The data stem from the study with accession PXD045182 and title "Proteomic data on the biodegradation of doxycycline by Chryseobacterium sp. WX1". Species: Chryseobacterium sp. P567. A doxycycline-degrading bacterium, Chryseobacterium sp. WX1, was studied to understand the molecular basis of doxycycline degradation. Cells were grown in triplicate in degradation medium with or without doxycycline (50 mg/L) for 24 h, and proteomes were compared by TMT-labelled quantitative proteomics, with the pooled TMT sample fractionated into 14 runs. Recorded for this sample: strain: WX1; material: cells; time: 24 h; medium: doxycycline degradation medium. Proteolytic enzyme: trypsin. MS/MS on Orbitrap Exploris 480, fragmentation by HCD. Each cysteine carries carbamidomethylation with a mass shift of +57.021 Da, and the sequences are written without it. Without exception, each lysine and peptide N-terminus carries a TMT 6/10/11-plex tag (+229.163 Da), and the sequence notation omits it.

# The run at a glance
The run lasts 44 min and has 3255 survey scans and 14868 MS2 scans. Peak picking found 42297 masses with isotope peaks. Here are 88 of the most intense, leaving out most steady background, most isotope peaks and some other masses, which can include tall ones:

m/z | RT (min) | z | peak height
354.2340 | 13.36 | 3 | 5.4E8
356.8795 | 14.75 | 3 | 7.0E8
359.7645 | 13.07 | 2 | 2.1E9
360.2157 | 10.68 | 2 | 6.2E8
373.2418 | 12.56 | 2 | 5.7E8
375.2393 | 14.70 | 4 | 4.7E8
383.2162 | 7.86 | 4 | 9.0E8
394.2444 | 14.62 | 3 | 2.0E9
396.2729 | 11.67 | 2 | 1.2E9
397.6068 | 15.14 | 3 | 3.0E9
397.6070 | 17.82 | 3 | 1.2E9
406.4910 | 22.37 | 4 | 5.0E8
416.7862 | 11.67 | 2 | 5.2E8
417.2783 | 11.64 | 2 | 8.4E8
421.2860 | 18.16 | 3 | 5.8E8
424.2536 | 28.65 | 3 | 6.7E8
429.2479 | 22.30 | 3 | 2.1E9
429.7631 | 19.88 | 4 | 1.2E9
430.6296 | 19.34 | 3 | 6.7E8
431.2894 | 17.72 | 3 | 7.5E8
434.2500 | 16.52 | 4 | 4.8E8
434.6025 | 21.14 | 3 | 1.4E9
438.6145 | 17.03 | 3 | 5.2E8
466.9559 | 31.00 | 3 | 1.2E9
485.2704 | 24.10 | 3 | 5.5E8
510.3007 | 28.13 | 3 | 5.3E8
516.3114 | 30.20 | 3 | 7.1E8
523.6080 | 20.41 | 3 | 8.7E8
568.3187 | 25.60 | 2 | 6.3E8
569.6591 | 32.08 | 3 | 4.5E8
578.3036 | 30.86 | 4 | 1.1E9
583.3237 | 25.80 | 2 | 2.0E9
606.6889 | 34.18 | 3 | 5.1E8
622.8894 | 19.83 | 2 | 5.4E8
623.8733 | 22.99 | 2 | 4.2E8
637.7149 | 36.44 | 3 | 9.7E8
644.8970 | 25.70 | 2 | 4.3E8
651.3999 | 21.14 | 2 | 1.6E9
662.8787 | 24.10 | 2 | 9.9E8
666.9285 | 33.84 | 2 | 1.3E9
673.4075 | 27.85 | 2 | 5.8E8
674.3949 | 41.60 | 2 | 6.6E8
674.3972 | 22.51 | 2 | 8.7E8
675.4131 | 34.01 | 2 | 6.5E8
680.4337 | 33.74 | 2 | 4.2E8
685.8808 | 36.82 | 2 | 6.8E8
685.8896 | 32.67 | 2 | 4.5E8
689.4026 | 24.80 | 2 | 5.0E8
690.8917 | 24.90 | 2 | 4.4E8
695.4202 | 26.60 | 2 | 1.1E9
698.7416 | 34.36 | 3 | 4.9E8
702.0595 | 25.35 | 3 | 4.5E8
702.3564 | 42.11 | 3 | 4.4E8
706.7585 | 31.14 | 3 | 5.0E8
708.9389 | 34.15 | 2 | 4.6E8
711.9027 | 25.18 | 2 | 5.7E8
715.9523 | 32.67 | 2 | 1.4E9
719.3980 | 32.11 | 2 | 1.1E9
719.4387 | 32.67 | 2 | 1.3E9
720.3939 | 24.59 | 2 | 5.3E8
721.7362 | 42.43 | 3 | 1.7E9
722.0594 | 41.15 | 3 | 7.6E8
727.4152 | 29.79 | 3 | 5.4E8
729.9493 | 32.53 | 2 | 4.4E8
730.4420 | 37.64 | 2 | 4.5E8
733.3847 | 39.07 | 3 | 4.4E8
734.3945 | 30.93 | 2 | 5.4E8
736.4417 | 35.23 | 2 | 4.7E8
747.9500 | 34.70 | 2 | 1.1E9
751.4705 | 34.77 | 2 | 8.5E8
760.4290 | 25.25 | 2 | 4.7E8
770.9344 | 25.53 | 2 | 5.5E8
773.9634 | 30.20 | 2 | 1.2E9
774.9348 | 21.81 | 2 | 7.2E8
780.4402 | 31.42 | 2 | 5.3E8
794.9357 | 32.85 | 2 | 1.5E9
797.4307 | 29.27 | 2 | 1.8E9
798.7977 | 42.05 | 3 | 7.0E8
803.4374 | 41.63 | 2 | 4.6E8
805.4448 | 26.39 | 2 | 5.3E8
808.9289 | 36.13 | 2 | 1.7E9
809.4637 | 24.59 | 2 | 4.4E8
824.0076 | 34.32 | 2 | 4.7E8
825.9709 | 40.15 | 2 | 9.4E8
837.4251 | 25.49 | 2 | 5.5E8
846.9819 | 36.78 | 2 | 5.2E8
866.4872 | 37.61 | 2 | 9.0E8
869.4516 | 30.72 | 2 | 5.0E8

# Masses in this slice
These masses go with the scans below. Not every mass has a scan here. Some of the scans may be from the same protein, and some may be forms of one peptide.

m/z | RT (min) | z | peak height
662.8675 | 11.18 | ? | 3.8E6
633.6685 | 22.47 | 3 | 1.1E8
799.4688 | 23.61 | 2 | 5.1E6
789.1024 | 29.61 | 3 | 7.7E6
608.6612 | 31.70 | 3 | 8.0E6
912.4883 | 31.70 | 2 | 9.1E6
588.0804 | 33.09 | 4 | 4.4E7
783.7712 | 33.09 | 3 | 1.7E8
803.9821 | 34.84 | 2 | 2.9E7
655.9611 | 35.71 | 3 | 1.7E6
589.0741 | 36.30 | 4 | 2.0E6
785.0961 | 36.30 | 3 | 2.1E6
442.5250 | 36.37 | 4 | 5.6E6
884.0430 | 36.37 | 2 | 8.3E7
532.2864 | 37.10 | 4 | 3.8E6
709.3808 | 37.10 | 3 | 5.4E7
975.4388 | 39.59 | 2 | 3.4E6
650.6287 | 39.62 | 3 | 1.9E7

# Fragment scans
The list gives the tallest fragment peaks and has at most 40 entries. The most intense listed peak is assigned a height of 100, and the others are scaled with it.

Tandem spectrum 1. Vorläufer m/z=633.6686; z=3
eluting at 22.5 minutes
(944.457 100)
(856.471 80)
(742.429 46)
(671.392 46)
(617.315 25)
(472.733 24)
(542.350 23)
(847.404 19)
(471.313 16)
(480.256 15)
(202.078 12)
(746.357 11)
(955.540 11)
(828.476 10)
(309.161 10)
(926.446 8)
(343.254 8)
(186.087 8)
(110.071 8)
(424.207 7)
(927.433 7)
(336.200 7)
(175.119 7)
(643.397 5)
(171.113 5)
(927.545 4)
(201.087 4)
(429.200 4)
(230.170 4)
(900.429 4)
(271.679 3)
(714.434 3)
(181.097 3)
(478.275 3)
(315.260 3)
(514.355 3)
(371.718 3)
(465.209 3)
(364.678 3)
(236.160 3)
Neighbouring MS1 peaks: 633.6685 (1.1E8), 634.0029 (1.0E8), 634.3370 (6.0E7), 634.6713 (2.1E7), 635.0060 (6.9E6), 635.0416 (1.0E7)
Assignment: IQAEANVPTEHGTFR, very high
From: GTP cyclohydrolase-2 (ribA, A0A411DSF4, Chryseobacterium indologenes)
Peaks accounted for: {"175.119": "y1", "480.256": "y4", "617.315": "y5", "309.161": "y5^2+", "746.357": "y6", "847.404": "y7", "424.207": "y7^2+", "944.457": "y8", "472.733": "y8^2+", "343.254": "b1", "471.313": "b2", "542.350": "b3", "671.392": "b4", "742.429": "b5", "856.471": "b6", "955.540": "b7", "364.678": "y6-H2O^2+", "926.446": "y8-H2O", "927.433": "y8-NH3", "315.260": "a1", "514.355": "a3", "643.397": "a4", "714.434": "a5", "828.476": "a6", "927.545": "a7", "186.087": "int(AN)", "201.087": "int(AE)", "465.209": "int(PTEH)", "110.071": "immonium H", "230.170": "cleaved tag"}

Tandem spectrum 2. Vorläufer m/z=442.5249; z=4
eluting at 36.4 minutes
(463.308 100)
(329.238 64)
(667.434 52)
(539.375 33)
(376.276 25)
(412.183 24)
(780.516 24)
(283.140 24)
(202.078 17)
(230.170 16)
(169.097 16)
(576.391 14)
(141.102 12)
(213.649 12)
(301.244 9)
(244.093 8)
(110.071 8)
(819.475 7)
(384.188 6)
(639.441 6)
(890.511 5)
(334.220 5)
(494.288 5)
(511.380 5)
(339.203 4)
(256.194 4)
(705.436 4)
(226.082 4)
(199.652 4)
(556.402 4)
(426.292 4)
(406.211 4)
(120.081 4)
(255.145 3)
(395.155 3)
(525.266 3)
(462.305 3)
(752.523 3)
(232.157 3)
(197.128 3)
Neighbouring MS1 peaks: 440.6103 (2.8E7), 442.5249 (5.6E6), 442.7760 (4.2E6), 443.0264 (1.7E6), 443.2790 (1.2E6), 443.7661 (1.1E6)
Assignment: VPLQIPANEISK, very high
From: GTP cyclohydrolase-2 (ribA, A0A411DSF4, Chryseobacterium indologenes)
Peaks accounted for: {"376.276": "y1", "463.308": "y2", "232.157": "y2^2+", "576.391": "y3", "705.436": "y4", "819.475": "y5", "890.511": "y6", "494.288": "y7^2+", "329.238": "b1", "426.292": "b2", "539.375": "b3", "667.434": "b4", "780.516": "b5", "301.244": "a1", "511.380": "a3", "639.441": "a4", "752.523": "a5", "141.102": "int(PA-CO)", "169.097": "int(PA)", "226.082": "int(NE-H2O)", "244.093": "int(NE)", "283.140": "int(PAN)", "339.203": "int(PLQ)", "412.183": "int(PANE)", "525.266": "int(PANEI)", "230.170": "cleaved tag"}

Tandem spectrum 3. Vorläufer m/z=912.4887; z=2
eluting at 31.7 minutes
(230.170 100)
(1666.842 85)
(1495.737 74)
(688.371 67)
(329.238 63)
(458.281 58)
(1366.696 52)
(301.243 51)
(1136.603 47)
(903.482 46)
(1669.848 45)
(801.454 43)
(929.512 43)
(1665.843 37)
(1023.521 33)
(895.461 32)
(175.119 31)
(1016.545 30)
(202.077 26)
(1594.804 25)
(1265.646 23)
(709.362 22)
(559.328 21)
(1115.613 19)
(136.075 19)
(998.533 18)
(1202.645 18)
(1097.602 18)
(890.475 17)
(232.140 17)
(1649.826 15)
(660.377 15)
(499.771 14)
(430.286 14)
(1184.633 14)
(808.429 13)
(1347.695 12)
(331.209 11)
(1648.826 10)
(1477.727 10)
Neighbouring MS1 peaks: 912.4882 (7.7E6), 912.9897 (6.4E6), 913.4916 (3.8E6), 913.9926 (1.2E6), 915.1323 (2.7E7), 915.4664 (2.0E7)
Assignment: VETELQSVSYQVGR, very high
From: DNA ligase (ligA, A0A411DR48, Chryseobacterium indologenes)
Peaks accounted for: {"175.119": "y1", "232.140": "y2", "331.209": "y3", "709.362": "y6", "808.429": "y7", "895.461": "y8", "1023.521": "y9", "1136.603": "y10", "1265.646": "y11", "1366.696": "y12", "1495.737": "y13", "329.238": "b1", "458.281": "b2", "559.328": "b3", "688.371": "b4", "801.454": "b5", "929.512": "b6", "1016.545": "b7", "1115.613": "b8", "1202.645": "b9", "1477.727": "y13-H2O", "998.533": "b7-H2O", "1097.602": "b8-H2O", "1184.633": "b9-H2O", "1347.695": "b10-H2O", "301.243": "a1", "430.286": "a2", "660.377": "a4", "903.482": "prec-H2O^2+", "136.075": "immonium Y", "230.170": "cleaved tag"}

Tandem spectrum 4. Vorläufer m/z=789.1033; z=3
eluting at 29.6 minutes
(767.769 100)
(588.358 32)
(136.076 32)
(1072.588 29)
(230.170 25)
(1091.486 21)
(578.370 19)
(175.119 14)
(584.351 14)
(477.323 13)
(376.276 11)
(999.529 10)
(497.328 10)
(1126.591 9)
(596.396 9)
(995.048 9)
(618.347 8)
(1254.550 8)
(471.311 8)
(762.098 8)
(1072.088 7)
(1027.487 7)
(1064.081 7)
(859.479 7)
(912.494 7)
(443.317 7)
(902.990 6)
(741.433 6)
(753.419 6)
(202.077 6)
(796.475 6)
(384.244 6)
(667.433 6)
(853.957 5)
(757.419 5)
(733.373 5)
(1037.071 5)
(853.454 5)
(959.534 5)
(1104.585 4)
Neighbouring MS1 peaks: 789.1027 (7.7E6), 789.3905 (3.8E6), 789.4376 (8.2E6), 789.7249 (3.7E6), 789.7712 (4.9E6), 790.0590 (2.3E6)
Assignment: M[Oxidation]AIVAENTDFSKPVNVR, very high
From: GTP cyclohydrolase-2 (ribA, A0A411DSF4, Chryseobacterium indologenes)
Peaks accounted for: {"175.119": "y1", "584.351": "y5", "471.311": "y6^2+", "588.358": "y8^2+", "753.419": "y11^2+", "853.454": "y13^2+", "902.990": "y14^2+", "959.534": "y15^2+", "995.048": "y16^2+", "384.244": "b2-CH4SO", "497.328": "b3-CH4SO", "596.396": "b4-CH4SO", "667.433": "b5-CH4SO", "796.475": "b6-CH4SO", "1126.591": "b9-CH4SO", "767.769": "prec-CH4SO^3+", "230.170": "cleaved tag", "853.957": "y13^2+ isotope"}

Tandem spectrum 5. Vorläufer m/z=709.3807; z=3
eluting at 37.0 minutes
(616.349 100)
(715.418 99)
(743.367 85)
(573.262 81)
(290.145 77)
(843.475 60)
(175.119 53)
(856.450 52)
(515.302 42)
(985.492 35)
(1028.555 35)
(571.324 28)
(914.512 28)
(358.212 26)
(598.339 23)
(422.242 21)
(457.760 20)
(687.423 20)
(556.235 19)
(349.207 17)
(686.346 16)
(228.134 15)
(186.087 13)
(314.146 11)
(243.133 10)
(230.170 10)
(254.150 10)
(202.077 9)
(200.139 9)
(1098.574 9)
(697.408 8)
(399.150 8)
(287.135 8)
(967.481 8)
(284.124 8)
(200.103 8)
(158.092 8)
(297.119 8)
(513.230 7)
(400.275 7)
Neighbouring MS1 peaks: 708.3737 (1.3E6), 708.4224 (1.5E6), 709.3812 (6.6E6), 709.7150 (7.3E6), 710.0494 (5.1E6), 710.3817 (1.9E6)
Assignment: GLDTVQANLELGLPADDR, very high
From: GTP cyclohydrolase-2 (ribA, A0A411DSF4, Chryseobacterium indologenes)
Peaks accounted for: {"175.119": "y1", "290.145": "y2", "573.262": "y5", "287.135": "y5^2+", "686.346": "y6", "743.367": "y7", "856.450": "y8", "985.492": "y9", "1098.574": "y10", "400.275": "b2", "515.302": "b3", "616.349": "b4", "715.418": "b5", "843.475": "b6", "914.512": "b7", "1028.555": "b8", "158.092": "y1-NH3", "556.235": "y5-NH3", "967.481": "y9-H2O", "598.339": "b4-H2O", "697.408": "b5-H2O", "687.423": "a5", "186.087": "int(AN)", "200.103": "int(QA)", "200.139": "int(VQ-CO)", "228.134": "int(VQ)", "243.133": "int(LE)", "284.124": "int(PAD)", "314.146": "int(QAN)", "399.150": "int(PADD)", "230.170": "cleaved tag"}

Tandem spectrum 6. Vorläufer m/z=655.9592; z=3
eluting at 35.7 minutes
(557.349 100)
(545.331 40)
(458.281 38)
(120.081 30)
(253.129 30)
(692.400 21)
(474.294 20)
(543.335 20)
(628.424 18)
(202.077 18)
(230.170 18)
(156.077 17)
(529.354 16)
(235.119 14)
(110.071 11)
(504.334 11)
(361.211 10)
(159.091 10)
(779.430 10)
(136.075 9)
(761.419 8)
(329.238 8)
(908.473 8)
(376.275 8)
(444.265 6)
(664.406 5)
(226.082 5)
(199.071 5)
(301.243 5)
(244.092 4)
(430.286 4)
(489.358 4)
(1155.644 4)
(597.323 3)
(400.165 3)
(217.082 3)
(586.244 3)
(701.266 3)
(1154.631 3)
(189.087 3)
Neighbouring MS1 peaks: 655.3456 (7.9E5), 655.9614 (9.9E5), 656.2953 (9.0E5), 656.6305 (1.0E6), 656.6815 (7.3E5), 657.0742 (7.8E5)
Assignment: MIAFSENENDWM[Oxidation]PH, very high
From: GTP cyclohydrolase-2 (ribA, A0A411DSF4, Chryseobacterium indologenes)
Peaks accounted for: {"156.077": "y1", "253.129": "y2", "400.165": "y3", "586.244": "y4", "701.266": "y5", "361.211": "b1", "474.294": "b2", "545.331": "b3", "692.400": "b4", "779.430": "b5", "908.473": "b6", "235.119": "y2-H2O", "761.419": "b5-H2O", "664.406": "a4", "189.087": "int(SE-CO)", "199.071": "int(SE-H2O)", "217.082": "int(SE)", "226.082": "int(EN-H2O)", "244.092": "int(EN)", "110.071": "immonium H", "120.081": "immonium F", "159.091": "immonium W", "230.170": "cleaved tag"}

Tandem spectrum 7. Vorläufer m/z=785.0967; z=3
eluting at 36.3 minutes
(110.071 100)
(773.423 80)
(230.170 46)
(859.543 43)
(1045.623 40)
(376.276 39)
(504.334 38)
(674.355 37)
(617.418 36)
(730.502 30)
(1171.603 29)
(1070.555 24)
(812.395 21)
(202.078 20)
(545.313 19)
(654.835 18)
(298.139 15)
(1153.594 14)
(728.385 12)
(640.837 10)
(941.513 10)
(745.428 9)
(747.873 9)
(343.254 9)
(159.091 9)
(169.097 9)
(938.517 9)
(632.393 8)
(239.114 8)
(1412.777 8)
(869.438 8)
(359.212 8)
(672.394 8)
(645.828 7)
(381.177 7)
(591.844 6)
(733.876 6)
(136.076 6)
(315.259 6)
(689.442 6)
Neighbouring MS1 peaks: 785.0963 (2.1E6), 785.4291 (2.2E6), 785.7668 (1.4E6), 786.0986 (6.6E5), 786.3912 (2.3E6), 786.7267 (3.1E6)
Assignment: ISDEVPAETHWELLQK, very high
From: DNA ligase (ligA, A0A411DR48, Chryseobacterium indologenes)
Peaks accounted for: {"376.276": "y1", "504.334": "y2", "617.418": "y3", "730.502": "y4", "859.543": "y5", "1045.623": "y6", "591.844": "y7^2+", "1412.777": "y9", "343.254": "b1", "545.313": "b3", "674.355": "b4", "773.423": "b5", "941.513": "b7", "1070.555": "b8", "1171.603": "b9", "654.835": "b10^2+", "747.873": "b11^2+", "812.395": "b12^2+", "1153.594": "b9-H2O", "645.828": "b10-H2O^2+", "315.259": "a1", "745.428": "a5", "169.097": "int(PA)", "239.114": "int(TH)", "298.139": "int(PAE)", "110.071": "immonium H", "159.091": "immonium W", "230.170": "cleaved tag"}

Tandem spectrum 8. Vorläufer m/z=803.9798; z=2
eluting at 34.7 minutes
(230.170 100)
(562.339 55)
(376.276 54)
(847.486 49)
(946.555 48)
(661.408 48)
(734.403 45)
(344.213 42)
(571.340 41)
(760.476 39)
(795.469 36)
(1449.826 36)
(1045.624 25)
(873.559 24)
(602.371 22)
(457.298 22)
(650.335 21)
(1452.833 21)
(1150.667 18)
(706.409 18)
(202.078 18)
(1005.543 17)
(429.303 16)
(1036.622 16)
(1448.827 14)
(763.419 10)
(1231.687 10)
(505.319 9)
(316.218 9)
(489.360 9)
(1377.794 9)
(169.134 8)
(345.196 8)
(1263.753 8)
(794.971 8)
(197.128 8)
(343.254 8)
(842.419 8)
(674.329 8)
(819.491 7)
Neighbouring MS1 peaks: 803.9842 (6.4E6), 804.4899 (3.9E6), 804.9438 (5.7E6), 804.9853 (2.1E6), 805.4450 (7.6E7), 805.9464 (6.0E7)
Assignment: NLNYLVVGEK, very high
From: DNA ligase (ligA, A0A411DR48, Chryseobacterium indologenes)
Peaks accounted for: {"376.276": "y1", "505.319": "y2", "562.339": "y3", "661.408": "y4", "760.476": "y5", "873.559": "y6", "1036.622": "y7", "1150.667": "y8", "1263.753": "y9", "344.213": "b1", "457.298": "b2", "571.340": "b3", "734.403": "b4", "847.486": "b5", "946.555": "b6", "1045.624": "b7", "1231.687": "b9", "316.218": "a1", "429.303": "a2", "706.409": "a4", "819.491": "a5", "794.971": "prec-H2O^2+", "795.469": "prec-NH3^2+", "230.170": "cleaved tag"}

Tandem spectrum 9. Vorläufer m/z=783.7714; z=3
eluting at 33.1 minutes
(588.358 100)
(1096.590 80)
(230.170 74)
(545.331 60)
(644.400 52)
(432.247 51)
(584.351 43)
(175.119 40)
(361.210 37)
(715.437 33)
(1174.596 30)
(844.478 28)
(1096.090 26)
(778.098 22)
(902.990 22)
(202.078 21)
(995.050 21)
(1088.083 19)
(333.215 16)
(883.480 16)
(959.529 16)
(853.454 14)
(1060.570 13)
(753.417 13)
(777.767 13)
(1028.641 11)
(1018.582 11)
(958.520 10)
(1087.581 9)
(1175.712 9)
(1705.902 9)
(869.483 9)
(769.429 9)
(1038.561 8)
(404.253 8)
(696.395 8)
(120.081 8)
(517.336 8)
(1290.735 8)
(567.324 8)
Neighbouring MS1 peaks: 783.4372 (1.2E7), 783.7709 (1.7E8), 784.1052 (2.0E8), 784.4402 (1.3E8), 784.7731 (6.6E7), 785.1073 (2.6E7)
Relative to scan 4, this peptide measures about 16.00 Da lighter. The peaks in common include scan 4's y1, y5, y8^2+, y11^2+, y13^2+, y14^2+, y15^2+ and y16^2+.
Assignment: MAIVAENTDFSKPVNVR, very high
From: GTP cyclohydrolase-2 (ribA, A0A411DSF4, Chryseobacterium indologenes)
Peaks accounted for: {"175.119": "y1", "584.351": "y5", "1028.641": "y7", "1175.712": "y8", "588.358": "y8^2+", "1290.735": "y9", "696.395": "y10^2+", "753.417": "y11^2+", "1705.902": "y13", "853.454": "y13^2+", "902.990": "y14^2+", "959.529": "y15^2+", "995.050": "y16^2+", "361.210": "b1", "432.247": "b2", "545.331": "b3", "644.400": "b4", "715.437": "b5", "844.478": "b6", "958.520": "b7", "1174.596": "b9", "883.480": "b12^2+", "1038.561": "b15^2+", "567.324": "y5-NH3", "333.215": "a1", "404.253": "a2", "517.336": "a3", "777.767": "prec-H2O^3+", "778.098": "prec-NH3^3+", "120.081": "immonium F", "230.170": "cleaved tag"}

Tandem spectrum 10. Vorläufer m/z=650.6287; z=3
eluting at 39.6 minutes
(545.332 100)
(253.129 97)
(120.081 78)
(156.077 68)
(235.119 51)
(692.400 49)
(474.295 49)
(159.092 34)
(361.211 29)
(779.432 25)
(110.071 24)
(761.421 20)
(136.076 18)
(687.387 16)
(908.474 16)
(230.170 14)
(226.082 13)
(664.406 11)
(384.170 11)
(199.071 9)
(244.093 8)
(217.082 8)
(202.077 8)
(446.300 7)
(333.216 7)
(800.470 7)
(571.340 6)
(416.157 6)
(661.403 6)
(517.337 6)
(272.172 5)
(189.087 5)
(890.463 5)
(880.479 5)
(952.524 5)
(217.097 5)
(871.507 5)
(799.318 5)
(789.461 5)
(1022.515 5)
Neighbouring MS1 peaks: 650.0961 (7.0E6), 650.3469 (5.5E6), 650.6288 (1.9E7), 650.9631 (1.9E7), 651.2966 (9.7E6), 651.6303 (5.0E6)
Relative to scan 6, the neutral mass is about 15.99 Da lighter. The peaks in common include that scan's b1, b2, b3, b4, b5, b6, y1 and y2. Moved by the same mass: scan 6's y3 to 384.170.
Assignment: MIAFSENENDWMPH, very high
From: GTP cyclohydrolase-2 (ribA, A0A411DSF4, Chryseobacterium indologenes)
Peaks accounted for: {"156.077": "y1", "253.129": "y2", "384.170": "y3", "799.318": "y6", "361.211": "b1", "474.295": "b2", "545.332": "b3", "692.400": "b4", "779.432": "b5", "908.474": "b6", "1022.515": "b7", "235.119": "y2-H2O", "761.421": "b5-H2O", "890.463": "b6-H2O", "333.216": "a1", "446.300": "a2", "517.337": "a3", "664.406": "a4", "880.479": "a6", "189.087": "int(SE-CO)", "199.071": "int(SE-H2O)", "217.082": "int(SE)", "226.082": "int(EN-H2O)", "244.093": "int(EN)", "416.157": "int(NDW)", "110.071": "immonium H", "120.081": "immonium F", "159.092": "immonium W", "230.170": "cleaved tag"}

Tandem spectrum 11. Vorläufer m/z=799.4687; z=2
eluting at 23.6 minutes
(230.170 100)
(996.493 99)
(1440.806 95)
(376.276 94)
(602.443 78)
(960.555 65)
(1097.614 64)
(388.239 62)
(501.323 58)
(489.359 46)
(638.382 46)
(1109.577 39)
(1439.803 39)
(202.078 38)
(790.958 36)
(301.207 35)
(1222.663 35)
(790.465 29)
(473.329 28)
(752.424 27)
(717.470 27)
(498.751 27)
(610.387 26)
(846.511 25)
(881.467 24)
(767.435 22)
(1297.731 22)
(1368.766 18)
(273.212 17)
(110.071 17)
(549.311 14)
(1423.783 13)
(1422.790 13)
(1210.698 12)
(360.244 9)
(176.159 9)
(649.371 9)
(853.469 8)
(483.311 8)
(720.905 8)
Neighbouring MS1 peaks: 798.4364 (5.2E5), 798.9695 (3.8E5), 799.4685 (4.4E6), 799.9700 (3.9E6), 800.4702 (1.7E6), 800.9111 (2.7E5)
Assignment: ASLHNEDIIK, very high
From: DNA ligase (ligA, A0A411DR48, Chryseobacterium indologenes)
Peaks accounted for: {"376.276": "y1", "489.359": "y2", "602.443": "y3", "717.470": "y4", "846.511": "y5", "960.555": "y6", "1097.614": "y7", "549.311": "y7^2+", "1210.698": "y8", "1297.731": "y9", "649.371": "y9^2+", "301.207": "b1", "388.239": "b2", "501.323": "b3", "638.382": "b4", "752.424": "b5", "881.467": "b6", "996.493": "b7", "498.751": "b7^2+", "1109.577": "b8", "1222.663": "b9", "483.311": "b3-H2O", "273.212": "a1", "360.244": "a2", "473.329": "a3", "610.387": "a4", "853.469": "a6", "790.465": "prec-H2O^2+", "790.958": "prec-NH3^2+", "110.071": "immonium H", "230.170": "cleaved tag"}

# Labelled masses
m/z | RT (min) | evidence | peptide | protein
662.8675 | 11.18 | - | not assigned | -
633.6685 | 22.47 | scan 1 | IQAEANVPTEHGTFR | ribA
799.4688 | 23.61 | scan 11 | ASLHNEDIIK | ligA
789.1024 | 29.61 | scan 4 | M[Oxidation]AIVAENTDFSKPVNVR | ribA
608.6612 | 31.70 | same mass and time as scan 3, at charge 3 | VETELQSVSYQVGR | ligA
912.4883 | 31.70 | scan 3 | VETELQSVSYQVGR | ligA
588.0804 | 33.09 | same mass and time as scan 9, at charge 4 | MAIVAENTDFSKPVNVR | ribA
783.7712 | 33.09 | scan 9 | MAIVAENTDFSKPVNVR | ribA
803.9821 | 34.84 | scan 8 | NLNYLVVGEK | ligA
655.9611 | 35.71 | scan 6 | MIAFSENENDWM[Oxidation]PH | ribA
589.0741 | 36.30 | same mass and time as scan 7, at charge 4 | ISDEVPAETHWELLQK | ligA
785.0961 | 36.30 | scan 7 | ISDEVPAETHWELLQK | ligA
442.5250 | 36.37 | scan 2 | VPLQIPANEISK | ribA
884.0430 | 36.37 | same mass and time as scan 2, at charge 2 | VPLQIPANEISK | ribA
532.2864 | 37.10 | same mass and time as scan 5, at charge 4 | GLDTVQANLELGLPADDR | ribA
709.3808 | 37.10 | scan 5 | GLDTVQANLELGLPADDR | ribA
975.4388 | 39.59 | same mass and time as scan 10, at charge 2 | MIAFSENENDWMPH | ribA
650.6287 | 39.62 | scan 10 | MIAFSENENDWMPH | ribA

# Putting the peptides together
- Scans 1, 2, 4, 5, 6, 9 and 10: 5 peptides of GTP cyclohydrolase-2 (ribA, A0A411DSF4, Chryseobacterium indologenes). These scans cover residues 4-49, 110-127 and 168-179 of its 198 residues.
- Scans 3, 7, 8 and 11: 4 peptides of DNA ligase (ligA, A0A411DR48, Chryseobacterium indologenes). These scans cover residues 226-241, 316-329, 352-361 and 630-639 of its 668 residues.